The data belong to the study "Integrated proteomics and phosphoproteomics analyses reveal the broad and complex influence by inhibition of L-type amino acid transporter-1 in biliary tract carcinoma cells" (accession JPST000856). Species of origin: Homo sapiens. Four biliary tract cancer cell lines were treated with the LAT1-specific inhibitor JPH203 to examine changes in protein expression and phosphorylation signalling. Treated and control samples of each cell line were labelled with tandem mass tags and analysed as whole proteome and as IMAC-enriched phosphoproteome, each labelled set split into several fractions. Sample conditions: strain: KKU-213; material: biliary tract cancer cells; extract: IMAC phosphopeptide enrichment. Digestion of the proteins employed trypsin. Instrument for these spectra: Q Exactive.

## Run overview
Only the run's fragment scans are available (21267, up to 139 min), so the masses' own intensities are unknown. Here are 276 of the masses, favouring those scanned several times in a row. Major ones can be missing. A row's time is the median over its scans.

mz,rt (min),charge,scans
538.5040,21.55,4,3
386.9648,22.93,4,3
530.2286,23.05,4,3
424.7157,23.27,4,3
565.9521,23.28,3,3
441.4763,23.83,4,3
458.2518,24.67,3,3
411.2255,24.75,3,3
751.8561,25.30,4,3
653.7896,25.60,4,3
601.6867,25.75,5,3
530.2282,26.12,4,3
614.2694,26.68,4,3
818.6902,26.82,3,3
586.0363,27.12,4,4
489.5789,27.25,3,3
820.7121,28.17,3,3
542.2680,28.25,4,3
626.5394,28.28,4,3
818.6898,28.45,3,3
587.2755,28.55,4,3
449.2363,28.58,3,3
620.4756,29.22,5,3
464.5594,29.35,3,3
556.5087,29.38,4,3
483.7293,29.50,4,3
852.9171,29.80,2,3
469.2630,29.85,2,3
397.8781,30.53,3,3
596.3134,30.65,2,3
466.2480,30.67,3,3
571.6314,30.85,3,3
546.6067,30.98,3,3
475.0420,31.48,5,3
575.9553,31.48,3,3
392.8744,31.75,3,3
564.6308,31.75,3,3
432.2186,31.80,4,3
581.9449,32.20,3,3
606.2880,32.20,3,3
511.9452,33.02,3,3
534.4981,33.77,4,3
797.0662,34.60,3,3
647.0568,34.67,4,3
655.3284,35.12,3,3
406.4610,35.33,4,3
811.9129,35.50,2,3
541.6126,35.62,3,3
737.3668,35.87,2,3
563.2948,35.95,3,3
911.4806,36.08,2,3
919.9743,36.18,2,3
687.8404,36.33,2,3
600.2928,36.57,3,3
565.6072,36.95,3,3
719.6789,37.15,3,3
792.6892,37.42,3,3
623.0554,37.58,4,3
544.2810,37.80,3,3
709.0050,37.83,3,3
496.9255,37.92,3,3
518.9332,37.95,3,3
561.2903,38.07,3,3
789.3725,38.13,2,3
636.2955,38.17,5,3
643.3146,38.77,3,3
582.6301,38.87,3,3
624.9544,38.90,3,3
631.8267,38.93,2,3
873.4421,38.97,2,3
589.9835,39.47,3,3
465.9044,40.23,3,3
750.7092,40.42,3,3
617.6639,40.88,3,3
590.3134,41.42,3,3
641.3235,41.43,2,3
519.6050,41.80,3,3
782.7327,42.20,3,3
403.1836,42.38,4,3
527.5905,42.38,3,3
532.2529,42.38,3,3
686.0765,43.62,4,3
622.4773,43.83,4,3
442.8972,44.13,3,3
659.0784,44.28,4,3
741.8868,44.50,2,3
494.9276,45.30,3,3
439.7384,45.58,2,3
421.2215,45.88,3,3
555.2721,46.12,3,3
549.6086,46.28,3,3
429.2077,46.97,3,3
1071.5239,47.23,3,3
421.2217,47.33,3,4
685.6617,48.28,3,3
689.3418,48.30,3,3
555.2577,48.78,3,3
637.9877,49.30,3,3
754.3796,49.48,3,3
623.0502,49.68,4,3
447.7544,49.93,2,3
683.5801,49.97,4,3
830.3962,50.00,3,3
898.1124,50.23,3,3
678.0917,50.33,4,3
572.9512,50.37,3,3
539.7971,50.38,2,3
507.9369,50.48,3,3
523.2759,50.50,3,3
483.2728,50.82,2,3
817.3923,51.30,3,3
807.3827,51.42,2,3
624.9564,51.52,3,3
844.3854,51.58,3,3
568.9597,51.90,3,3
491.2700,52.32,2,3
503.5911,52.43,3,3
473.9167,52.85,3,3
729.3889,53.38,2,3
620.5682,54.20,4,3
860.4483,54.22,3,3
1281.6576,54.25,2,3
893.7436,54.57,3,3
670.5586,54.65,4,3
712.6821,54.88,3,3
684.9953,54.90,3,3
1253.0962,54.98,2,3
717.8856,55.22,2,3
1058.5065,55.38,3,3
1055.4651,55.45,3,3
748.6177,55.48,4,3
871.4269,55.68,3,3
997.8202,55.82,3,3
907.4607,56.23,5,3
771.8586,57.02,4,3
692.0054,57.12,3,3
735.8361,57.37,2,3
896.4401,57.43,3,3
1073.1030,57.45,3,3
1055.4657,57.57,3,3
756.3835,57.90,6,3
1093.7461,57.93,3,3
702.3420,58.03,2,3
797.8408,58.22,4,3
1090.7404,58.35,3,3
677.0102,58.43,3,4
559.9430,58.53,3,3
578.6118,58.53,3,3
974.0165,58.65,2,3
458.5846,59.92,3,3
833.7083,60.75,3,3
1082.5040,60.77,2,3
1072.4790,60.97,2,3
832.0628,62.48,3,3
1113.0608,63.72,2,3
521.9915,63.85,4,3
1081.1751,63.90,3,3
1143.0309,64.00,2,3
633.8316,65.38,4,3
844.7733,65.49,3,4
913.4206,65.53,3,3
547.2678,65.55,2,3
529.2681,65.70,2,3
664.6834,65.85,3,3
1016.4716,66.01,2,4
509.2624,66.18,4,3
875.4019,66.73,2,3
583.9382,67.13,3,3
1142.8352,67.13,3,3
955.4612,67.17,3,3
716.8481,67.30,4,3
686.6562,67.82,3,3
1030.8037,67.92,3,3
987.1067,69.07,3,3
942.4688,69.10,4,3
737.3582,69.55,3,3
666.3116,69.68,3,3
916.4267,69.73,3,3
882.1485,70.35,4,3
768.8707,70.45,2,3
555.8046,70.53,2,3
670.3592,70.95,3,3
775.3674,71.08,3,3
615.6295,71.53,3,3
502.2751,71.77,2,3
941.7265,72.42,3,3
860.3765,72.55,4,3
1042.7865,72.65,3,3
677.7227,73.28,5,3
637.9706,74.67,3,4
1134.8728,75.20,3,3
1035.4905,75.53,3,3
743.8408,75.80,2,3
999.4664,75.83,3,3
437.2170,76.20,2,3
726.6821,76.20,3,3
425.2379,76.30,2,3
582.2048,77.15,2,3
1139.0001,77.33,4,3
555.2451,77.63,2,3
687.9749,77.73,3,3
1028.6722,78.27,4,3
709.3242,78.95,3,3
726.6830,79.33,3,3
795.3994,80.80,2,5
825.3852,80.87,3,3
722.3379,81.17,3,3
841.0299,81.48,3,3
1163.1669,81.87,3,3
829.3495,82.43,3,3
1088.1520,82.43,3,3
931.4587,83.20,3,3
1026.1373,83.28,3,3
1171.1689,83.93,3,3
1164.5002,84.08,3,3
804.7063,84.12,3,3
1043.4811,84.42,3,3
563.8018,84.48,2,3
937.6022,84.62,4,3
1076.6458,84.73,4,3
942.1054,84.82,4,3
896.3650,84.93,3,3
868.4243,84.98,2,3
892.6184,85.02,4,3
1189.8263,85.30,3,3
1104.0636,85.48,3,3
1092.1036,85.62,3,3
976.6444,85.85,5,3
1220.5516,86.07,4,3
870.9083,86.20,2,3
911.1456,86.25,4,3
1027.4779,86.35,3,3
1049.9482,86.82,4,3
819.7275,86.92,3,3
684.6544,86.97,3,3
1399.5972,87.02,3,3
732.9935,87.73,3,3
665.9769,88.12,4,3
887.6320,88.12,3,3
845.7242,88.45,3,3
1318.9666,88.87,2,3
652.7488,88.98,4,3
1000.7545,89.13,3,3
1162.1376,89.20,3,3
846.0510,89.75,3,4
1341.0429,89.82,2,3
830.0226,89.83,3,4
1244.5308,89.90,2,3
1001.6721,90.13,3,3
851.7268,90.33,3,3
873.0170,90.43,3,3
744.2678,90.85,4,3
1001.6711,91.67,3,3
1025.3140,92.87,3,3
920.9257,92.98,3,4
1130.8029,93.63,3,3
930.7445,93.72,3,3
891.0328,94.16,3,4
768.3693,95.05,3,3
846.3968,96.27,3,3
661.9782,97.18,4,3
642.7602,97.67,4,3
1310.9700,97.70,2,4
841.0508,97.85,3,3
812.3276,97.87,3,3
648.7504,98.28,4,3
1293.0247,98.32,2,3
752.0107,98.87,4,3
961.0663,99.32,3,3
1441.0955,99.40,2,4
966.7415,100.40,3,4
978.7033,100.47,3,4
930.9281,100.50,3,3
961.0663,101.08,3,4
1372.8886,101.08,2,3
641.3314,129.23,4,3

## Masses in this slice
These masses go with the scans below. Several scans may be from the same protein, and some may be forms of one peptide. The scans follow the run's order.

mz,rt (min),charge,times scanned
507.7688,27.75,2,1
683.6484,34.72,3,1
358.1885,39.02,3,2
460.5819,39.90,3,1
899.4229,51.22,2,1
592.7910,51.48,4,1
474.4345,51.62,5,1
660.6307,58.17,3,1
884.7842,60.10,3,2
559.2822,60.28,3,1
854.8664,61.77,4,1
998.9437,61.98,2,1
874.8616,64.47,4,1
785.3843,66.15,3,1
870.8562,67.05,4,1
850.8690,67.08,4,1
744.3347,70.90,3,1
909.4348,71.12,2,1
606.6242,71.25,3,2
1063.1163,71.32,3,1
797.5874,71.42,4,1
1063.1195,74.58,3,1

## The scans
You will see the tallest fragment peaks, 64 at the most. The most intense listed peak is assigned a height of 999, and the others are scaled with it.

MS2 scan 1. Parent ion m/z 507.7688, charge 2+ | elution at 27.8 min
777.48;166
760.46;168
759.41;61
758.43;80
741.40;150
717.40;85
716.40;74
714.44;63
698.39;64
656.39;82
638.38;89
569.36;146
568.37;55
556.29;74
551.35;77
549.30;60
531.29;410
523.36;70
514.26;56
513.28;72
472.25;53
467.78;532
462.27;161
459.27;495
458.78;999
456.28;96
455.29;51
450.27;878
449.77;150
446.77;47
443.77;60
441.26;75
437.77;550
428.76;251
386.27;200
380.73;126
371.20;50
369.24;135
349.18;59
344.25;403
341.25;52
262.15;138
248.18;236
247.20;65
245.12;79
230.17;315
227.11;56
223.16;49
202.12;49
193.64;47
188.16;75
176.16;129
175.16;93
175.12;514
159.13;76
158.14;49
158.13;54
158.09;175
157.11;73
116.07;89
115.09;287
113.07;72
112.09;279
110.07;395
Candidate: no reliable match

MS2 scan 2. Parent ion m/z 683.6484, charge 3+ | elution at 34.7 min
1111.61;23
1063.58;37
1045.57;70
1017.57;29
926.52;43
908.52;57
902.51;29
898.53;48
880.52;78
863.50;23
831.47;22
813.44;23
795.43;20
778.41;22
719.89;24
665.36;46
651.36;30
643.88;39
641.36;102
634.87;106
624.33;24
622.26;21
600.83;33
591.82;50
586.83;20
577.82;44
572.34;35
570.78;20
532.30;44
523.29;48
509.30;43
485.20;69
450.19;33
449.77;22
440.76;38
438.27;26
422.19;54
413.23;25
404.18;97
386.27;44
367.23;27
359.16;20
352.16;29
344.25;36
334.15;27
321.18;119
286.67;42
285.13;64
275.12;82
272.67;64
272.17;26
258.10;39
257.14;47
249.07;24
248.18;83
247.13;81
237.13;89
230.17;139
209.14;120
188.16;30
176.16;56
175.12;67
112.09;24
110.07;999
Candidate: (tmt)-RGES(ph)PGLHHFHHVDD
Reliability: 99%
From: Isoform 5 of Regulation of nuclear pre-mRNA domain-containing protein 2 (RPRD2, Q5VT52-5)
Marked peaks: {"Imm-H": 110.07, "intact tag": 230.17, "int(HV-CO)": 209.14, "b4-H3PO4++": 321.18, "b4-H3PO4+": 641.36, "int(HV)": 237.13, "int(HH)": 275.12, "int(HH-CO)": 247.13, "b8-H3PO4+": 1045.57, "y4+": 485.20, "int(HF)": 285.13, "b7-H3PO4+": 908.52, "int(HHF)": 422.19, "b9-H3PO4++": 591.82, "b8-H3PO4++": 523.29, "int(HF-CO)": 257.14, "b10-H3PO4++": 665.36, "b1+": 386.27, "b3++": 286.67, "b3+": 572.34, "int(HVD)": 352.16, "y2+": 249.07, "Imm-R-NH3": 112.09, "y5+": 622.26, "b6-H3PO4+": 795.43}

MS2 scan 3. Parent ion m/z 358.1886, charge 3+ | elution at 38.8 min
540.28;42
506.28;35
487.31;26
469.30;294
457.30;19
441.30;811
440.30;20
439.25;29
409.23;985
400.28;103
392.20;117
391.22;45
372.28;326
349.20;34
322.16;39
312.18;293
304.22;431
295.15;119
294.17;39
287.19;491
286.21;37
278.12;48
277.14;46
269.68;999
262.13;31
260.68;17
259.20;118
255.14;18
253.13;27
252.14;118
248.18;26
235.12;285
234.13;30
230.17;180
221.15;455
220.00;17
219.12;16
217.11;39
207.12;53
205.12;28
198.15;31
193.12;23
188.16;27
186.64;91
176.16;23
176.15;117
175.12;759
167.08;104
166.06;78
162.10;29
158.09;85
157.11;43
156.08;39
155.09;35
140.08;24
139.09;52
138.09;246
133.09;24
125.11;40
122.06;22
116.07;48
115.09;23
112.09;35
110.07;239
Candidate: (tmt)-GIS(ph)PPHR
Reliability: 99%
From: Isoform PML-2 of Protein PML (PML, P29590-8) (or a close relative)
Marked peaks: {"y3+": 409.23, "y1+": 175.12, "b1+": 287.19, "a2+": 372.28, "b3-H3PO4+": 469.30, "y2+": 312.18, "int(PH)": 235.12, "Imm-H": 110.07, "intact tag": 230.17, "y2-NH3+": 295.15, "a1+": 259.20, "y3-NH3+": 392.20, "b2+": 400.28, "y1-NH3+": 158.09, "int(PH-CO)": 207.12, "y3-H2O+": 391.22, "y1-H2O+": 157.11, "y2-H2O+": 294.17, "y4+": 506.28, "Imm-R-NH3": 112.09, "y3++": 205.12}

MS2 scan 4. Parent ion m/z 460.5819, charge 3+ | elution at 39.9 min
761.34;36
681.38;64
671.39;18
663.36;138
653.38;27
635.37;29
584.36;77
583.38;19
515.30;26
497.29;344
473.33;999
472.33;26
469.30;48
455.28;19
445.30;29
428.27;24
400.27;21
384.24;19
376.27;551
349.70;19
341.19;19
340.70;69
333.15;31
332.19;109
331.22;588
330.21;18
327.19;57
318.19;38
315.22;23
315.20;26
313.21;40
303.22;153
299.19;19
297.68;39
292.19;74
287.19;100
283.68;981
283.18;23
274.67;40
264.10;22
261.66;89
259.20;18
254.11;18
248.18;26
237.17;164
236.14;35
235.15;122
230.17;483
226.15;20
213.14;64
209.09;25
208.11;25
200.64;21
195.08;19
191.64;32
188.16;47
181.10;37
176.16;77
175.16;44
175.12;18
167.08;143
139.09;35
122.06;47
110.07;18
Candidate: (tmt)-TPS(ph)PSQPK(tmt)
Reliability: 95%
From: Sister chromatid cohesion protein PDS5 homolog B (PDS5B, Q9NTI5)
Marked peaks: {"y2+": 473.33, "b1+": 331.22, "y1+": 376.27, "intact tag": 230.17, "b3-H3PO4+": 497.29, "y2++": 237.17, "a1+": 303.22, "y3-NH3+": 584.36, "b5-H3PO4+": 681.38, "b5-H2O+": 761.34, "b2+": 428.27, "a2+": 400.27, "y3-H2O+": 583.38, "y4-NH3+": 671.39}

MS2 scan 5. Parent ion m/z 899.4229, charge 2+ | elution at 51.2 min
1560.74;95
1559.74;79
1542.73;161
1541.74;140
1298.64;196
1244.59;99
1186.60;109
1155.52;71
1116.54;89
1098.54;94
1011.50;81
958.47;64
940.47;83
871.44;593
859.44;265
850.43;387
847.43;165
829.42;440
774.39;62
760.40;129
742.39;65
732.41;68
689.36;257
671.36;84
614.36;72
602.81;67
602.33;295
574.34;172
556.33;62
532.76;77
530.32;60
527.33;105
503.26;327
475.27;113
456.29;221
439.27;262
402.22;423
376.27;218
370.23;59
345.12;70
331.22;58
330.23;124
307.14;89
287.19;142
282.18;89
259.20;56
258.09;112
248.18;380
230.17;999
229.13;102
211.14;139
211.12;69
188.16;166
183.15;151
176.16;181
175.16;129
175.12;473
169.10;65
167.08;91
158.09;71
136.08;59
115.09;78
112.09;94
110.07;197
Candidate: (tmt)-GDTVSAS(ph)PC(cam)SAPLAR
Reliability: 99%
From: Superkiller complex protein 2 (SKIC2, Q15477)
Marked peaks: {"intact tag": 230.17, "y8+": 871.44, "y1+": 175.12, "b7-H3PO4+": 829.42, "b2+": 402.22, "prec-H3PO4++": 850.43, "b3+": 503.26, "b4+": 602.33, "y4-NH3+": 439.27, "b5+": 689.36, "y4+": 456.29, "y13-H3PO4+": 1298.64, "a4+": 574.34, "int(PL-CO)": 183.15, "b1+": 287.19, "int(PL)": 211.14, "b6+": 760.40, "a3+": 475.27, "int(PC(cam))": 258.09, "y5+": 527.33, "y2-NH3+": 229.13, "y11-H3PO4+": 1098.54, "Imm-R-NH3": 112.09, "int(APL)": 282.18, "b5-H2O+": 671.36, "y9-H3PO4+": 940.47, "y10-H3PO4+": 1011.50, "y6+": 614.36, "y1-NH3+": 158.09, "int(PC(cam)S)": 345.12, "a6+": 732.41, "b6-H2O+": 742.39, "int(AP)": 169.10, "y7+": 774.39, "a1+": 259.20}

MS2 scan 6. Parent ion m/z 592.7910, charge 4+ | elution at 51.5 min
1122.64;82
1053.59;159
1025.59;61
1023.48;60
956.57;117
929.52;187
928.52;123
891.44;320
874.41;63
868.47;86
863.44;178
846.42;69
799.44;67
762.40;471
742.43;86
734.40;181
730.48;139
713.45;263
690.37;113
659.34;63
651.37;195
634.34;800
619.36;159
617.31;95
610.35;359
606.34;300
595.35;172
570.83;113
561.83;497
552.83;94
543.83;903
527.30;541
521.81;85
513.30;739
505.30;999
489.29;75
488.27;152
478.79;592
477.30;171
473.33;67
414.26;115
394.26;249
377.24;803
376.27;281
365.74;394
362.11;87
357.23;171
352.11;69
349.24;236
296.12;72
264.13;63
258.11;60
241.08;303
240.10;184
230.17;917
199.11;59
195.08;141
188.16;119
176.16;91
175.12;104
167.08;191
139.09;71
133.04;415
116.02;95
Candidate: (tmt)-FQEQEC(cam)PPS(ph)PEPTRK(tmt)
Reliability: 99%
From: Ras-related protein R-Ras2 (RRAS2, P62070)
Marked peaks: {"b2+": 505.30, "intact tag": 230.17, "b1+": 377.24, "b3+": 634.34, "y7-H3PO4++": 513.30, "y6++": 478.79, "y8-H3PO4++": 561.83, "b4+": 762.40, "Imm-C(cam)": 133.04, "y4++": 365.74, "y9-H3PO4++": 610.35, "b5+": 891.44, "a3+": 606.34, "y1+": 376.27, "y4-NH3+": 713.45, "a1+": 349.24, "int(QE-H2O)": 240.10, "a4+": 734.40, "a5+": 863.44, "a2+": 477.30, "y4-NH3++": 357.23, "b2-NH3+": 488.27, "y4+": 730.48, "y6+": 956.57, "y10-H3PO4++": 690.37, "b3-NH3+": 617.31, "int(PPS(ph))": 362.11, "y8-H3PO4+": 1122.64, "y9++": 659.34, "b5-NH3+": 874.41, "y7-H3PO4+": 1025.59, "int(QE)": 258.11, "int(PT)": 199.11}

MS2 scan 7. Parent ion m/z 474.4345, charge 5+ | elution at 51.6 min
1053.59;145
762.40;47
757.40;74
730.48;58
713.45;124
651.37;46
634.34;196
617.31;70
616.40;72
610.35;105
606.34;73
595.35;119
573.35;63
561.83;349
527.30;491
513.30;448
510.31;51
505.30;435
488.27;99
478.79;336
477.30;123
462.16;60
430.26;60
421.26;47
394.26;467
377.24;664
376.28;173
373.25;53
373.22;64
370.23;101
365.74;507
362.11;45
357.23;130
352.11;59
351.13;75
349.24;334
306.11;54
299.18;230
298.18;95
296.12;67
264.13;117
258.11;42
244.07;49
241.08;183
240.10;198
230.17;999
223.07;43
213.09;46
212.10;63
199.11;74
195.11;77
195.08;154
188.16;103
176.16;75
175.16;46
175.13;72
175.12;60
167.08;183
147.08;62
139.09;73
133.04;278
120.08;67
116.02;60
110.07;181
The same neutral mass as scan 6, at another charge and at about the same time. The peaks in common include that scan's b1+, b2+, b3+, b4+, y1+, y4+, y4++ and y6++.
Candidate: (tmt)-FQEQEC(cam)PPS(ph)PEPTRK(tmt)
Reliability: 99%
From: Ras-related protein R-Ras2 (RRAS2, P62070)
Marked peaks: {"intact tag": 230.17, "b1+": 377.24, "y4++": 365.74, "y7-H3PO4++": 513.30, "b2+": 505.30, "y8-H3PO4++": 561.83, "y6++": 478.79, "a1+": 349.24, "Imm-C(cam)": 133.04, "int(QE-H2O)": 240.10, "b3+": 634.34, "y1+": 376.28, "y4-NH3++": 357.23, "y4-NH3+": 713.45, "a2+": 477.30, "y9-H3PO4++": 610.35, "b2-NH3+": 488.27, "int(PP)": 195.11, "int(PT)": 199.11, "a3+": 606.34, "y3-NH3+": 616.40, "b3-NH3+": 617.31, "Imm-F": 120.08, "y5++": 430.26, "y4+": 730.48, "b4+": 762.40, "y5-H2O++": 421.26, "int(PPS(ph))": 362.11, "int(QE)": 258.11}

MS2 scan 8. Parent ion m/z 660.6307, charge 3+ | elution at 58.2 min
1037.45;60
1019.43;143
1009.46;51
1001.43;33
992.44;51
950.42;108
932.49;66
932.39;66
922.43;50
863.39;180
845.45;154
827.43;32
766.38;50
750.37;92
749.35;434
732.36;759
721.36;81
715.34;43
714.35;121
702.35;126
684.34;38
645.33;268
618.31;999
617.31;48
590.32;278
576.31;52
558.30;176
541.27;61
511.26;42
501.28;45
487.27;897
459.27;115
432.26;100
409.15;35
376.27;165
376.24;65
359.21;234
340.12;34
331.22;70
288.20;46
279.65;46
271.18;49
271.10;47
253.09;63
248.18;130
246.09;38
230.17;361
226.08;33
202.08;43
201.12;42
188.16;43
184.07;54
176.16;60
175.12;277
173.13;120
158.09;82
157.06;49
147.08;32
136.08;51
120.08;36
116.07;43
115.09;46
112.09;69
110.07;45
Candidate: (tmt)-EQMMNSSISSGS(ph)GSLR
Reliability: 75%
Alternative assignments: (tmt)-EQMMNSSISS(ph)GSGSLR, 20%
Same sequence; the site is what is uncertain.
From: Disks large homolog 1 (DLG1, Q12959)
Marked peaks for the first candidate: {"b3+": 618.31, "b2+": 487.27, "y8-H3PO4+": 732.36, "b4+": 749.35, "intact tag": 230.17, "a3+": 590.32, "y1+": 175.12, "y7-H3PO4+": 645.33, "b1+": 359.21, "b5+": 863.39, "y6-H3PO4+": 558.30, "y9-H3PO4+": 845.45, "int(SI-CO)": 173.13, "a2+": 459.27, "b6+": 950.42, "y4+": 432.26, "y1-NH3+": 158.09, "a4+": 721.36, "a1+": 331.22, "Imm-R-NH3": 112.09, "b7+": 1037.45, "int(NS-H2O)": 184.07, "a7+": 1009.46, "a6+": 922.43, "y2-NH3+": 271.18, "y2+": 288.20, "y6-H3PO4++": 279.65, "y5-H3PO4+": 501.28, "int(NS)": 202.08, "int(SI)": 201.12, "int(MN)": 246.09}

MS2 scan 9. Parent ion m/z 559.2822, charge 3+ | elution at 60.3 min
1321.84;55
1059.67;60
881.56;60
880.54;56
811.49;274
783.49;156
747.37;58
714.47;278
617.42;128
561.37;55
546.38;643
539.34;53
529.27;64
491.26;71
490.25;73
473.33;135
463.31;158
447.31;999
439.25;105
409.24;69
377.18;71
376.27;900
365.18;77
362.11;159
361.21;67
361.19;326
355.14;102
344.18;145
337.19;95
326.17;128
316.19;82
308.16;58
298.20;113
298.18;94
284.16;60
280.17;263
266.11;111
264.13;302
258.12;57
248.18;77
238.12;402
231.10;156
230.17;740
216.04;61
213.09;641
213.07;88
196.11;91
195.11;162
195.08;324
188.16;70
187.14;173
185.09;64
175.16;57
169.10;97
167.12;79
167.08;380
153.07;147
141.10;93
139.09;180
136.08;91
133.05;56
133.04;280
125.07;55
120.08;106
Candidate: (ac)-STLC(cam)PPPS(ph)PAVAK(tmt)
Reliability: 99%
From: Guanine nucleotide exchange factor C9orf72 (C9orf72, Q96LT7)
Marked peaks: {"y2+": 447.31, "y1+": 376.27, "intact tag": 230.17, "y3+": 546.38, "b2-H2O+": 213.09, "Imm-C(cam)": 133.04, "y5+": 714.47, "int(PPS(ph))": 362.11, "y6-H3PO4+": 783.49, "b2+": 231.10, "b3+": 344.18, "b3-H2O+": 326.17, "y4+": 617.42, "int(C(cam)PP)": 355.14, "a3+": 316.19, "y7-H3PO4+": 880.54}

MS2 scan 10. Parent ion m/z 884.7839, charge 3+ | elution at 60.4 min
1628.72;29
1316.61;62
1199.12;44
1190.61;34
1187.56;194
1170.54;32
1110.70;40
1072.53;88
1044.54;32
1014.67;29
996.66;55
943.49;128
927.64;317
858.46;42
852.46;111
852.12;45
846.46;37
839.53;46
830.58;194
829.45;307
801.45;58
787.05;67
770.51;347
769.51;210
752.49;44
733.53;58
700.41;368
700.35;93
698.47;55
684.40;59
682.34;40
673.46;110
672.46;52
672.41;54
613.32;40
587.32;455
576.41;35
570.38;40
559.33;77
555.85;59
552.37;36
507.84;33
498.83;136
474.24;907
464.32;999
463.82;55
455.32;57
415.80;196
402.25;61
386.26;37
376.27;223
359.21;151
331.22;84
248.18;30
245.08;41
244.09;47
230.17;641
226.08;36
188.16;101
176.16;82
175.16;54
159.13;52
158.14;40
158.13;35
Candidate: (tmt)-EDILENEDEQNS(ph)PPK(tmt)K(tmt)
Reliability: 99%
From: Sister chromatid cohesion protein PDS5 homolog B (PDS5B, Q9NTI5)
Marked peaks: {"y4++": 464.32, "b2+": 474.24, "intact tag": 230.17, "b3+": 587.32, "b4+": 700.41, "y4+": 927.64, "b5+": 829.45, "y1+": 376.27, "y3++": 415.80, "y3+": 830.58, "b8+": 1187.56, "b1+": 359.21, "y5-H3PO4++": 498.83, "b6+": 943.49, "prec-H3PO4+++ isotope": 852.46, "b7+": 1072.53, "a1+": 331.22, "a3+": 559.33, "b9+": 1316.61, "y8-H3PO4++": 684.40, "y6-H3PO4++": 555.85, "y2+": 733.53, "a5+": 801.45, "int(PK(tmt))": 455.32, "y5-H3PO4+": 996.66, "a4+": 672.41, "int(EN)": 244.09, "prec-H3PO4+++": 852.12, "int(ED)": 245.08, "y6-H3PO4+": 1110.70, "int(PPK(tmt))": 552.37, "int(EN-H2O)": 226.08, "a7+": 1044.54, "b8-NH3+": 1170.54}

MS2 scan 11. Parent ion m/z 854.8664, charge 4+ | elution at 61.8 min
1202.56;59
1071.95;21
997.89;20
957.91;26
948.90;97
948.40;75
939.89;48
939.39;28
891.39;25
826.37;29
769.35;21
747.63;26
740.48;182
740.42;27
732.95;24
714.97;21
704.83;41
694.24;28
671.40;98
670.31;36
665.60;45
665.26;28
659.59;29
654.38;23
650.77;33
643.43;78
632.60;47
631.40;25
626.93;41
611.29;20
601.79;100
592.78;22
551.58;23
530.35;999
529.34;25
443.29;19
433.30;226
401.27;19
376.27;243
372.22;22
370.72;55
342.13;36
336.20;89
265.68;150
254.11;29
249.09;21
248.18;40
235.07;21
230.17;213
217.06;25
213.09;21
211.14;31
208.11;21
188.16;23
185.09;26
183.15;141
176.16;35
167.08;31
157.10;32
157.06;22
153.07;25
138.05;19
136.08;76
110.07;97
Candidate: (tmt)-GRLDS(ph)SEMDHSENEDYTM(ox)SS(ph)PLPGK(tmt)
Reliability: 45%
Alternative assignments: (tmt)-GRLDS(ph)SEMDHS(ph)ENEDYTM(ox)SSPLPGK(tmt), 15%; (tmt)-GRLDS(ph)SEMDHSENEDYTM(ox)S(ph)SPLPGK(tmt), 10%; (tmt)-GRLDS(ph)SEMDHSENEDYT(ph)M(ox)SSPLPGK(tmt), 10%
Same sequence; the site is what is uncertain.
From: Sister chromatid cohesion protein PDS5 homolog B (PDS5B, Q9NTI5), if the peptide is right
Marked peaks for the first candidate: {"y3+": 530.35, "y1+": 376.27, "y2+": 433.30, "intact tag": 230.17, "y5+": 740.48, "y3++": 265.68, "int(PL-CO)": 183.15, "b9-H3PO4++": 601.79, "b4+": 671.40, "Imm-H": 110.07, "b4++": 336.20, "y4+": 643.43, "Imm-Y": 136.08, "b9-H3PO4+": 1202.56, "b5-H3PO4++": 370.72, "b10-H3PO4++": 670.31, "b9++": 650.77, "int(PL)": 211.14, "b5-H3PO4+": 740.42, "int(M(ox)S-H2O)": 217.06, "b4-NH3+": 654.38, "int(M(ox)S)": 235.07, "int(TM(ox))": 249.09, "b2+": 443.29}

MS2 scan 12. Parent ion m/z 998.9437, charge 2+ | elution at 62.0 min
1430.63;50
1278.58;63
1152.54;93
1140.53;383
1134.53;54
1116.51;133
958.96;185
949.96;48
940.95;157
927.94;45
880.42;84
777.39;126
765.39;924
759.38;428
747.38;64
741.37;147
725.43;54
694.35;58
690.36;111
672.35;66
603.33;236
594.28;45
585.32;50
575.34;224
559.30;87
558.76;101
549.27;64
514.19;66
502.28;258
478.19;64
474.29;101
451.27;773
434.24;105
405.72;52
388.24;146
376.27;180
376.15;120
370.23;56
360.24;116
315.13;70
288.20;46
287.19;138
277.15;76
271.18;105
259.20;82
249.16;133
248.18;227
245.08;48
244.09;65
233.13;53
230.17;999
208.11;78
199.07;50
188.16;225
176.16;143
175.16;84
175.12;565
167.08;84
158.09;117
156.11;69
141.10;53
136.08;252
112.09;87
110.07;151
Candidate: (tmt)-GTNTSS(ph)PYDAGADYLR
Reliability: 98%
From: Zinc finger protein 280C (ZNF280C, Q8ND82)
Marked peaks: {"intact tag": 230.17, "y7+": 765.39, "y3+": 451.27, "y1+": 175.12, "b6-H3PO4+": 759.38, "y10+": 1140.53, "b3+": 502.28, "Imm-Y": 136.08, "b4+": 603.33, "a4+": 575.34, "b2+": 388.24, "b1+": 287.19, "int(YL-CO)": 249.16, "int(PYD)": 376.15, "y1-NH3+": 158.09, "a2+": 360.24, "b5+": 690.36, "y3-NH3+": 434.24, "y2-NH3+": 271.18, "a3+": 474.29, "Imm-R-NH3": 112.09, "y8+": 880.42, "a1+": 259.20, "int(YL)": 277.15, "int(DAGA)": 315.13, "b5-H2O+": 672.35, "int(DAG)": 244.09, "y7-H2O+": 747.38, "y4-NH3+": 549.27, "y6+": 694.35, "b2-H2O+": 370.23, "b9-H3PO4+": 1134.53, "b4-H2O+": 585.32, "prec-H3PO4++": 949.96, "y2+": 288.20}

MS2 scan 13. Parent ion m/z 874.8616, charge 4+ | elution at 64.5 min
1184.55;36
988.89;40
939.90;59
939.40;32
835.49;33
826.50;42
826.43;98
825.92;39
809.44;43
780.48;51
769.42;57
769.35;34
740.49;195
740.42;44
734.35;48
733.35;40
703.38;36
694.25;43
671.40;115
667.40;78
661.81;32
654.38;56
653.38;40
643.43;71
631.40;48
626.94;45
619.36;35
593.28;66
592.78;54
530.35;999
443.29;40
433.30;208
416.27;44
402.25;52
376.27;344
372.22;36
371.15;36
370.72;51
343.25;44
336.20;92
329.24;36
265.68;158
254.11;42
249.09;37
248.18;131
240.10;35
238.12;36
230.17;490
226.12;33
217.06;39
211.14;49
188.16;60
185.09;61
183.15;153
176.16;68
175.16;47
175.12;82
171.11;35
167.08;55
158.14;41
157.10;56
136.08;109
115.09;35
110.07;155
Candidate: (tmt)-GRLDS(ph)SEM(ox)DHS(ph)ENEDYTMSS(ph)PLPGK(tmt)
Reliability: 15%
Alternative assignments: (tmt)-GRLDS(ph)S(ph)EM(ox)DHSENEDYTMSS(ph)PLPGK(tmt), 10%; (tmt)-GRLDS(ph)SEM(ox)DHSENEDYTMS(ph)S(ph)PLPGK(tmt), 10%; (tmt)-GRLDS(ph)SEM(ox)DHSENEDYT(ph)MSS(ph)PLPGK(tmt), 5%
Same sequence; the site is what is uncertain.
From: Sister chromatid cohesion protein PDS5 homolog B (PDS5B, Q9NTI5), if the peptide is right
Marked peaks for the first candidate: {"y3+": 530.35, "intact tag": 230.17, "y1+": 376.27, "y2+": 433.30, "y5+": 740.49, "y3++": 265.68, "Imm-H": 110.07, "int(PL-CO)": 183.15, "b4+": 671.40, "Imm-Y": 136.08, "b4++": 336.20, "y4+": 643.43, "b4-NH3+": 654.38, "b5-H3PO4++": 370.72, "int(PL)": 211.14, "y2-NH3+": 416.27, "b5-H3PO4+": 740.42, "b2+": 443.29}

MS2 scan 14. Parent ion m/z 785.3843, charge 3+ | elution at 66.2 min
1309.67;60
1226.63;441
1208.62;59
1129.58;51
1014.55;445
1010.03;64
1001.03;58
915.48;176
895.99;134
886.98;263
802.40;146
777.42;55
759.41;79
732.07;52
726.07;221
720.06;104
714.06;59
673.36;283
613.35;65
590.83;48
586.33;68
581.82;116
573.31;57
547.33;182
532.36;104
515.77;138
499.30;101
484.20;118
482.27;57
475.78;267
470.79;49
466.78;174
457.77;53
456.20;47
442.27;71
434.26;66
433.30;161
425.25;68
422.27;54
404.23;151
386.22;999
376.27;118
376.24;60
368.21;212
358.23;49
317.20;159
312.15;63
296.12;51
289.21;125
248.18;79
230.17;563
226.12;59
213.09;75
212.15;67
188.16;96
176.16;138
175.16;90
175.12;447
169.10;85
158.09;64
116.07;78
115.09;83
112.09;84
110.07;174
Candidate: (tmt)-SS(ph)PPLRT(ph)PDVLESSGPAVR
Reliability: 98%
From: Ribosomal protein S6 kinase alpha-4 (RPS6KA4, O75676)
Marked peaks: {"b2-H3PO4+": 386.22, "intact tag": 230.17, "y1+": 175.12, "y10+": 1014.55, "y12+": 1226.63, "y7+": 673.36, "y17-H3PO4++": 886.98, "y9+": 915.48, "b1+": 317.20, "y8+": 802.40, "b7-H3PO4++": 515.77, "a1+": 289.21, "b2+": 484.20, "y5+": 499.30, "int(PA)": 169.10, "Imm-R-NH3": 112.09, "int(PD)": 213.09, "y4+": 442.27, "y6+": 586.33, "y4-NH3+": 425.25, "y1-NH3+": 158.09, "int(PDV)": 312.15, "y13-H3PO4+": 1309.67, "int(GPA)": 226.12, "y12-H2O+": 1208.62, "y5-NH3+": 482.27, "y11+": 1129.58, "a2+": 456.20}

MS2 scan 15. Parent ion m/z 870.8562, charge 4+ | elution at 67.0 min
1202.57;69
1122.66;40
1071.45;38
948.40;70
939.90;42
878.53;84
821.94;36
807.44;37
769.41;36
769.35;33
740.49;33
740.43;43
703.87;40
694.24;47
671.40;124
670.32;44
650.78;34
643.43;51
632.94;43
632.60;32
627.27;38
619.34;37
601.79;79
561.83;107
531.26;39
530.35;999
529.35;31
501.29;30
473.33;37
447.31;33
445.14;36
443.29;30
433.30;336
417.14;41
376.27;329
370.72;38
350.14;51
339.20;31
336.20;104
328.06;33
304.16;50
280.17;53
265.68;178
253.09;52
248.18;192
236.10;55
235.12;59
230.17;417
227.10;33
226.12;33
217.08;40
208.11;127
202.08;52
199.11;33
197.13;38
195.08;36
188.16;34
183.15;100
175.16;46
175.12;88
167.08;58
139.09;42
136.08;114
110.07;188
Candidate: (tmt)-GRLDS(ph)SEMDHSENEDYTMS(ph)S(ph)PLPGK(tmt)
Reliability: 20%
Alternative assignments: (tmt)-GRLDS(ph)SEMDHS(ph)ENEDYTMSS(ph)PLPGK(tmt), 20%; (tmt)-GRLDS(ph)SEMDHSENEDYT(ph)MSS(ph)PLPGK(tmt), 10%; (tmt)-GRLDS(ph)SEMDHSENEDY(ph)TMSS(ph)PLPGK(tmt), 10%
Same sequence; the site is what is uncertain.
From: Sister chromatid cohesion protein PDS5 homolog B (PDS5B, Q9NTI5), if the peptide is right
Marked peaks for the first candidate: {"y3+": 530.35, "intact tag": 230.17, "y2+": 433.30, "y1+": 376.27, "Imm-H": 110.07, "y3++": 265.68, "b4+": 671.40, "Imm-Y": 136.08, "b4++": 336.20, "b9-H3PO4++": 601.79, "b9-H3PO4+": 1202.57, "int(DH)": 253.09, "y4+": 643.43, "b10-H3PO4++": 670.32, "b5-H3PO4+": 740.43, "int(SE)": 217.08, "b5-H3PO4++": 370.72, "b9++": 650.78, "y5+": 740.49, "b2+": 443.29}

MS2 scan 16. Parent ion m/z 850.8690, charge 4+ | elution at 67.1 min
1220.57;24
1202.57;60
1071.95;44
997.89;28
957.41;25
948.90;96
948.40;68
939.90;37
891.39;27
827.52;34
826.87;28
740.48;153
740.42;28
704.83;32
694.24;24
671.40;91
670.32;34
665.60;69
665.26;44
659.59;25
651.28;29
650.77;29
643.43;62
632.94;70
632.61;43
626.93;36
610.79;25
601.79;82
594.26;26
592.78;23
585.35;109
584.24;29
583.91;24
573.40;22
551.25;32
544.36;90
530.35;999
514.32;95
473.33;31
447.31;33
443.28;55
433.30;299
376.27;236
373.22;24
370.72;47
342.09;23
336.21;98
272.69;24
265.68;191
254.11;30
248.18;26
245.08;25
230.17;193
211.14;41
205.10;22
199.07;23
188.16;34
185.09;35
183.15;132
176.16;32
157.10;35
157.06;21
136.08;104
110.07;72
Candidate: (tmt)-GRLDS(ph)SEMDHSENEDYTMS(ph)SPLPGK(tmt)
Reliability: 30%
Alternative assignments: (tmt)-GRLDS(ph)SEMDHSENEDYT(ph)MSSPLPGK(tmt), 20%; (tmt)-GRLDS(ph)SEMDHSENEDY(ph)TMSSPLPGK(tmt), 20%; (tmt)-GRLDS(ph)SEMDHSENEDYTMSS(ph)PLPGK(tmt), 10%
Same sequence; the site is what is uncertain.
From: Sister chromatid cohesion protein PDS5 homolog B (PDS5B, Q9NTI5)
Marked peaks for the first candidate: {"y3+": 530.35, "y2+": 433.30, "y1+": 376.27, "intact tag": 230.17, "y3++": 265.68, "y5+": 740.48, "int(PL-CO)": 183.15, "Imm-Y": 136.08, "b4++": 336.21, "b4+": 671.40, "b9-H3PO4++": 601.79, "Imm-H": 110.07, "y4+": 643.43, "b9-H3PO4+": 1202.57, "b5-H3PO4++": 370.72, "int(PL)": 211.14, "int(SP-CO)": 157.10, "int(SP)": 185.09, "b10-H3PO4++": 670.32, "y6+": 827.52, "b9++ isotope": 651.28, "b9++": 650.77, "b15-NH3++": 997.89, "b5-H3PO4+": 740.42, "b15-H3PO4++": 957.41, "int(ED)": 245.08}

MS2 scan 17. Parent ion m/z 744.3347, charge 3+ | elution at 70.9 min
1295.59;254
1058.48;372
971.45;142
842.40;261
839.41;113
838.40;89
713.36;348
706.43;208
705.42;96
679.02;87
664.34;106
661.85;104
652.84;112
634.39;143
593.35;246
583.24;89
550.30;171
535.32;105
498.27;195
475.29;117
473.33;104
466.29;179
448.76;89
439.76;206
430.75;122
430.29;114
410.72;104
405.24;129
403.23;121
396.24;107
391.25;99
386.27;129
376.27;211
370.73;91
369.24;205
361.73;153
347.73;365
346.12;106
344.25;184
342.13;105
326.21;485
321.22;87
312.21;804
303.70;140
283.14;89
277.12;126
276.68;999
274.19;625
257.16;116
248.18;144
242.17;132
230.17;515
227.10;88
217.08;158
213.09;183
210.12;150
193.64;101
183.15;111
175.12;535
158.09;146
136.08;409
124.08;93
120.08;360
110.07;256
Candidate: (tmt)-RPS(ph)VASS(ph)VSEEYFEVR
Reliability: 75%
Alternative assignments: (tmt)-RPS(ph)VASSVS(ph)EEYFEVR, 15%; (tmt)-RPS(ph)VAS(ph)SVSEEYFEVR, 5%
Same sequence; the site is what is uncertain.
From: Protein FAM83G (FAM83G, A6ND36)
Marked peaks for the first candidate: {"b3-H3PO4++": 276.68, "y2+": 274.19, "y1+": 175.12, "intact tag": 230.17, "b4-H3PO4++": 326.21, "Imm-Y": 136.08, "y8+": 1058.48, "Imm-F": 120.08, "y5+": 713.36, "y6+": 842.40, "y4+": 550.30, "int(SE)": 217.08, "b5-H3PO4++": 361.73, "y1-NH3+": 158.09, "y7+": 971.45, "b2++": 242.17, "b1+": 386.27, "b6-H3PO4++": 405.24, "int(FE)": 277.12, "y3+": 403.23, "y2-NH3+": 257.16, "int(SEE)": 346.12, "b5++": 410.72, "b1++": 193.64}

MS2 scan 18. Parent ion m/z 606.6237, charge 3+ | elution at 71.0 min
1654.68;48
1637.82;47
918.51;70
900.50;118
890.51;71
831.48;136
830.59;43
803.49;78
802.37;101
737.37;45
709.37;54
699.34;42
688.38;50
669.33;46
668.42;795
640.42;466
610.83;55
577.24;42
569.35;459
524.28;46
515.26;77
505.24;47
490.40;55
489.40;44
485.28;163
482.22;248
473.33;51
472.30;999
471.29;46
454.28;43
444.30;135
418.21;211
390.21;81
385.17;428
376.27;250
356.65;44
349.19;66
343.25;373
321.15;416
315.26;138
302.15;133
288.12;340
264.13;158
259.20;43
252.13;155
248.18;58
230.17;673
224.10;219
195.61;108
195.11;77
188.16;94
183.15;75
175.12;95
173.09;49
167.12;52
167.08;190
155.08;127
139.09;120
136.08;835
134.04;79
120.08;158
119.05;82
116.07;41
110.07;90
Candidate: (tmt)-LEPVYSPPGS(ph)PPPGD
Reliability: 90%
Alternative assignments: (tmt)-LEPVYS(ph)PPGSPPPGD, 10%
Same sequence; the site is what is uncertain.
From: Ribosomal protein S6 kinase alpha-4 (RPS6KA4, O75676)
Marked peaks for the first candidate: {"b2+": 472.30, "Imm-Y": 136.08, "b4+": 668.42, "intact tag": 230.17, "a4+": 640.42, "b3+": 569.35, "y4+": 385.17, "b1+": 343.25, "y3+": 288.12, "y5+": 482.22, "int(PPG)": 252.13, "a1+": 315.26, "b5+": 831.48, "a2+": 444.30, "int(PG)": 155.08, "b6-H2O+": 900.50, "y9-H3PO4+": 802.37, "y1+": 134.04, "a5+": 803.49, "int(PP)": 195.11, "a6+": 890.51, "b6+": 918.51, "int(PPPG)": 349.19, "int(PP-CO)": 167.12, "b2-H2O+": 454.28}

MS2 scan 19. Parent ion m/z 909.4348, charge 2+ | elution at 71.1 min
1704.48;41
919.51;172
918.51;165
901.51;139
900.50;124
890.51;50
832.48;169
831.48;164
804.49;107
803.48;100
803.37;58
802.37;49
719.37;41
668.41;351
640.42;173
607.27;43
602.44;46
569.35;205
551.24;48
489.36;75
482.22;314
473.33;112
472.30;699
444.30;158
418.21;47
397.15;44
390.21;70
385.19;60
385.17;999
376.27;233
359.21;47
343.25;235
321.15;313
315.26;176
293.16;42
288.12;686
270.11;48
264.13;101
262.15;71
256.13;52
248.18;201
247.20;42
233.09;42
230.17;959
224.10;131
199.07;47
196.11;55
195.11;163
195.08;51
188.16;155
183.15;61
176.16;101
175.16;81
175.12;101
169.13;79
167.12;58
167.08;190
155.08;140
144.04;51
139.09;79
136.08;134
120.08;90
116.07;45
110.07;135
The same neutral mass as scan 18, in a different charge state and at about the same time. Shared peaks include that scan's b2+, b3+, b4+, b5+, b6+, y3+, y4+ and y5+.
Candidate: (tmt)-LEPVYSPPGS(ph)PPPGD
Reliability: 99%
From: Ribosomal protein S6 kinase alpha-4 (RPS6KA4, O75676)
Marked peaks: {"y4+": 385.17, "intact tag": 230.17, "b2+": 472.30, "y3+": 288.12, "b4+": 668.41, "y5+": 482.22, "b1+": 343.25, "b3+": 569.35, "a1+": 315.26, "a4+": 640.42, "b6+ isotope": 919.51, "b5+ isotope": 832.48, "b6+": 918.51, "b5+": 831.48, "int(PP)": 195.11, "a2+": 444.30, "int(PG)": 155.08, "b6-H2O+ isotope": 901.51, "Imm-Y": 136.08, "b6-H2O+": 900.50, "a5+": 803.48, "int(PP-CO)": 167.12, "a6+": 890.51, "y9-H3PO4+": 802.37, "y3-H2O+": 270.11, "y6-H3PO4+": 551.24}

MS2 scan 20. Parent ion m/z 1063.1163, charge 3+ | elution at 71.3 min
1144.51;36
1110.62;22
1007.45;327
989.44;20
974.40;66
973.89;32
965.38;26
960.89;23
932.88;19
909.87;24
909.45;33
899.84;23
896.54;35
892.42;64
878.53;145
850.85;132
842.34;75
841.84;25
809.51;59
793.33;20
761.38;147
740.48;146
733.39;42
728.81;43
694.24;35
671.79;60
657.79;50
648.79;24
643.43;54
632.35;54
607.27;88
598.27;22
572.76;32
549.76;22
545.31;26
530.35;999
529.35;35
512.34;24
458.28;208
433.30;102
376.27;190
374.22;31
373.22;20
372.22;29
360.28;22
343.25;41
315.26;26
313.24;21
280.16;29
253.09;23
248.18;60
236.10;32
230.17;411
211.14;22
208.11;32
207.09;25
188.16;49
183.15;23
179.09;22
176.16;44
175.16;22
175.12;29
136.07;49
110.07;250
Candidate: (tmt)-LDSSEMDHS(ph)ENEDYTMSS(ph)PLPGK(tmt)
Reliability: 95%
From: Sister chromatid cohesion protein PDS5 homolog B (PDS5B, Q9NTI5)
Marked peaks: {"y3+": 530.35, "intact tag": 230.17, "b7+": 1007.45, "Imm-H": 110.07, "b2+": 458.28, "y1+": 376.27, "b5+": 761.38, "y5+": 740.48, "b13-H3PO4++": 850.85, "y2+": 433.30, "b9-H3PO4++": 607.27, "b6+": 892.42, "b10-H3PO4++": 671.79, "y6-H3PO4+": 809.51, "y4+": 643.43, "b4+": 632.35, "Imm-Y": 136.07, "b11-H3PO4++": 728.81, "a5+": 733.39, "b1+": 343.25, "b8+": 1144.51, "y7-H3PO4+": 896.54, "b8++": 572.76, "b3+": 545.31, "a1+": 315.26, "y3-H2O+": 512.34, "int(DH)": 253.09, "b13++": 899.84, "int(PL-CO)": 183.15, "int(PL)": 211.14, "b7-H2O+": 989.44, "b12-H3PO4++": 793.33}

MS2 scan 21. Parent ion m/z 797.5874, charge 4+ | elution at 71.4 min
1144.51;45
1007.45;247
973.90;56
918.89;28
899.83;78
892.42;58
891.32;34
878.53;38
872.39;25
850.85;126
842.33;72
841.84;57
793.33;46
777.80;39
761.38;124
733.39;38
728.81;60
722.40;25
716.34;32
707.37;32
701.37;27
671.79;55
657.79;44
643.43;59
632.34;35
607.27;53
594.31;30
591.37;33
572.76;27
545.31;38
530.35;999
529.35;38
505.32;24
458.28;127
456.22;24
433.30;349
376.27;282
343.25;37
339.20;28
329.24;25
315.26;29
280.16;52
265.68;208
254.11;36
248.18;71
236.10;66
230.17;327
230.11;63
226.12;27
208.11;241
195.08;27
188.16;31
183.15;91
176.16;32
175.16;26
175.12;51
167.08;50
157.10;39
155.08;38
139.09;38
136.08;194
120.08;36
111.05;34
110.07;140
Same neutral mass as scan 20, in a different charge state and at about the same time. Shared peaks include that scan's b7+, b8+, b8++, b13++, y1+, y2+, y3+ and y4+.
Candidate: (tmt)-LDSSEMDHS(ph)ENEDYTMSS(ph)PLPGK(tmt)
Reliability: 60%
Alternative assignments: (tmt)-LDSSEMDHS(ph)ENEDYTMS(ph)SPLPGK(tmt), 20%; (tmt)-LDSSEMDHS(ph)ENEDYT(ph)MSSPLPGK(tmt), 10%
Same sequence; the site is what is uncertain.
From: Sister chromatid cohesion protein PDS5 homolog B (PDS5B, Q9NTI5)
Marked peaks for the first candidate: {"y3+": 530.35, "y2+": 433.30, "intact tag": 230.17, "y1+": 376.27, "b7+": 1007.45, "y3++": 265.68, "Imm-Y": 136.08, "Imm-H": 110.07, "b2+": 458.28, "b13-H3PO4++": 850.85, "b5+": 761.38, "b13++": 899.83, "b11-H3PO4++": 728.81, "y4+": 643.43, "b6+": 892.42, "b10-H3PO4++": 671.79, "b9-H3PO4++": 607.27, "prec-NH3++++": 793.33, "b8+": 1144.51, "b11++": 777.80, "a5+": 733.39, "int(PG)": 155.08, "b3+": 545.31, "b1+": 343.25, "b4+": 632.34, "b13-NH3++": 891.32, "a1+": 315.26, "b8++": 572.76}

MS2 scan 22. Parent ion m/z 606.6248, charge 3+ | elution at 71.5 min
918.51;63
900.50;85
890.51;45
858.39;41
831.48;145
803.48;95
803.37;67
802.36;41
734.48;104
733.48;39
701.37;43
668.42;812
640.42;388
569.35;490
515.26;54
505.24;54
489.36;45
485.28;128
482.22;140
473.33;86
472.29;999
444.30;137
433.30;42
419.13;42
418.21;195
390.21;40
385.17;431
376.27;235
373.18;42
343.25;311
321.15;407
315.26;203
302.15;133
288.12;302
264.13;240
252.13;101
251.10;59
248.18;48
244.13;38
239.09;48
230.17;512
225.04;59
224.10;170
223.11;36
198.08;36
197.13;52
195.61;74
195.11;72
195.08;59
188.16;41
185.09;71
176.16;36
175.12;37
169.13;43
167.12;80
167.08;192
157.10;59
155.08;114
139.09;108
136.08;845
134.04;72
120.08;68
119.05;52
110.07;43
Same neutral mass as scan 19, at another charge and at about the same time. The peaks in common include scan 19's b2+, b3+, b4+, b5+, b6+, y3+, y4+ and y5+.
Candidate: (tmt)-LEPVYSPPGS(ph)PPPGD
Reliability: 95%
From: Ribosomal protein S6 kinase alpha-4 (RPS6KA4, O75676)
Marked peaks: {"b2+": 472.29, "Imm-Y": 136.08, "b4+": 668.42, "intact tag": 230.17, "b3+": 569.35, "y4+": 385.17, "a4+": 640.42, "b1+": 343.25, "y3+": 288.12, "a1+": 315.26, "int(SP-H2O)": 167.08, "b5+": 831.48, "y5+": 482.22, "a2+": 444.30, "int(PG)": 155.08, "int(PPG)": 252.13, "a5+": 803.48, "b6-H2O+": 900.50, "int(PP-CO)": 167.12, "y1+": 134.04, "int(PP)": 195.11, "int(SP)": 185.09, "b6+": 918.51, "int(YS)": 251.10, "int(SP-CO)": 157.10, "int(PV)": 197.13, "a6+": 890.51, "int(PV-CO)": 169.13, "int(PPGS(ph))": 419.13, "y9-H3PO4+": 802.36, "int(YS-CO)": 223.11}

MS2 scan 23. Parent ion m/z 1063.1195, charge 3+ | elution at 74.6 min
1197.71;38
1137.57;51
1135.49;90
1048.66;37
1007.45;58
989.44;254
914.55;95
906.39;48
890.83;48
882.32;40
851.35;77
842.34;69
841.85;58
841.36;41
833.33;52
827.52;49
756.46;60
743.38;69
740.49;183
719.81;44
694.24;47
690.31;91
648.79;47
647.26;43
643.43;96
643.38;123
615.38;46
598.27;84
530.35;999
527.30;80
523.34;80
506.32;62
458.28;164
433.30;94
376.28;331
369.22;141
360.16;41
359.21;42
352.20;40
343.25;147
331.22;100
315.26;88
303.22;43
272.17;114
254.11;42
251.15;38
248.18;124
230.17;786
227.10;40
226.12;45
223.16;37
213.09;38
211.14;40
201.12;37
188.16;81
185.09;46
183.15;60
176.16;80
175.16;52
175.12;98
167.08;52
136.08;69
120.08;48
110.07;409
Same precursor as scan 20, but 3 min later. A modification may sit on another residue here, which would move the fragments between the two sites. The peaks in common include scan 20's b1+, b2+, y1+, y2+, y3+, y4+ and y5+.
Candidate: (tmt)-LDS(ph)SEMDHS(ph)ENEDYTMSSPLPGK(tmt)
Reliability: 85%
Alternative assignments: (tmt)-LDSS(ph)EMDHS(ph)ENEDYTMSSPLPGK(tmt), 10%
Same sequence; the site is what is uncertain.
From: Sister chromatid cohesion protein PDS5 homolog B (PDS5B, Q9NTI5)
Marked peaks for the first candidate: {"y3+": 530.35, "intact tag": 230.17, "Imm-H": 110.07, "y1+": 376.28, "b7-H3PO4+": 989.44, "y5+": 740.49, "b2+": 458.28, "b1+": 343.25, "y4+": 643.43, "y7+": 914.55, "y2+": 433.30, "a1+": 315.26, "b3-H3PO4+": 527.30, "Imm-Y": 136.08, "b5-H3PO4+": 743.38, "int(PL-CO)": 183.15, "int(SP-H2O)": 167.08, "y6+": 827.52, "b13-H3PO4++": 890.83, "int(SP)": 185.09, "b9-H3PO4++": 647.26, "b5+": 841.36, "int(PL)": 211.14}

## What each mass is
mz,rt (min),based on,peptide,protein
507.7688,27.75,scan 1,unlabelled,-
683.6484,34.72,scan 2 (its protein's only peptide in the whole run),(tmt)-RGES(ph)PGLHHFHHVDD,RPRD2 (rests on one peptide)
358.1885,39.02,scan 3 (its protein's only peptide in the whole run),(tmt)-GIS(ph)PPHR,PML (or a close relative) (rests on one peptide)
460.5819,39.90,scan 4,(tmt)-TPS(ph)PSQPK(tmt),PDS5B
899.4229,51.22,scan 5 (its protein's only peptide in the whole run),(tmt)-GDTVSAS(ph)PC(cam)SAPLAR,SKIC2 (rests on one peptide)
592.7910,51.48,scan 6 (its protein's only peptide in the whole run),(tmt)-FQEQEC(cam)PPS(ph)PEPTRK(tmt),RRAS2 (rests on one peptide)
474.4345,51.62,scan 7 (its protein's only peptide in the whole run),(tmt)-FQEQEC(cam)PPS(ph)PEPTRK(tmt),RRAS2 (rests on one peptide)
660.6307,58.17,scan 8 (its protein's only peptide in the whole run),(tmt)-EQMMNSSISSGS(ph)GSLR (site uncertain),DLG1 (rests on one peptide)
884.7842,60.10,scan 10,(tmt)-EDILENEDEQNS(ph)PPK(tmt)K(tmt),PDS5B
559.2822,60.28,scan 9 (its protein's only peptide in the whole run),(ac)-STLC(cam)PPPS(ph)PAVAK(tmt),C9orf72 (rests on one peptide)
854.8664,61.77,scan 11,(tmt)-GRLDS(ph)SEMDHSENEDYTM(ox)SS(ph)PLPGK(tmt) (only a guess),"PDS5B, if the peptide is right"
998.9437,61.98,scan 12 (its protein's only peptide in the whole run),(tmt)-GTNTSS(ph)PYDAGADYLR,ZNF280C (rests on one peptide)
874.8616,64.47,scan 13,(tmt)-GRLDS(ph)SEM(ox)DHS(ph)ENEDYTMSS(ph)PLPGK(tmt) (only a guess),"PDS5B, if the peptide is right"
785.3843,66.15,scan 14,(tmt)-SS(ph)PPLRT(ph)PDVLESSGPAVR,RPS6KA4
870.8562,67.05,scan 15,(tmt)-GRLDS(ph)SEMDHSENEDYTMS(ph)S(ph)PLPGK(tmt) (only a guess),"PDS5B, if the peptide is right"
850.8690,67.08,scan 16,(tmt)-GRLDS(ph)SEMDHSENEDYTMS(ph)SPLPGK(tmt) (site uncertain),PDS5B
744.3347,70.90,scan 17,(tmt)-RPS(ph)VASS(ph)VSEEYFEVR (site uncertain),FAM83G
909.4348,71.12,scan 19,(tmt)-LEPVYSPPGS(ph)PPPGD,RPS6KA4
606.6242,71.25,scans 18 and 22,(tmt)-LEPVYSPPGS(ph)PPPGD,RPS6KA4
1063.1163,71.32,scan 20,(tmt)-LDSSEMDHS(ph)ENEDYTMSS(ph)PLPGK(tmt),PDS5B
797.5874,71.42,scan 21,(tmt)-LDSSEMDHS(ph)ENEDYTMSS(ph)PLPGK(tmt) (site uncertain),PDS5B
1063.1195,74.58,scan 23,(tmt)-LDS(ph)SEMDHS(ph)ENEDYTMSSPLPGK(tmt) (site uncertain),PDS5B

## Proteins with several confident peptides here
- Scans 4, 10, 16, 20, 21 and 23: 4 peptides of Sister chromatid cohesion protein PDS5 homolog B (PDS5B, Q9NTI5). These scans cover residues 1172-1196, 1272-1287 and 1381-1388 of its 1447 residues. Scans 11, 13 and 15 may belong here too.
- Scans 14, 18, 19 and 22: 2 peptides of Ribosomal protein S6 kinase alpha-4 (RPS6KA4, O75676). These scans cover residues 338-352 and 681-699 of its 772 residues.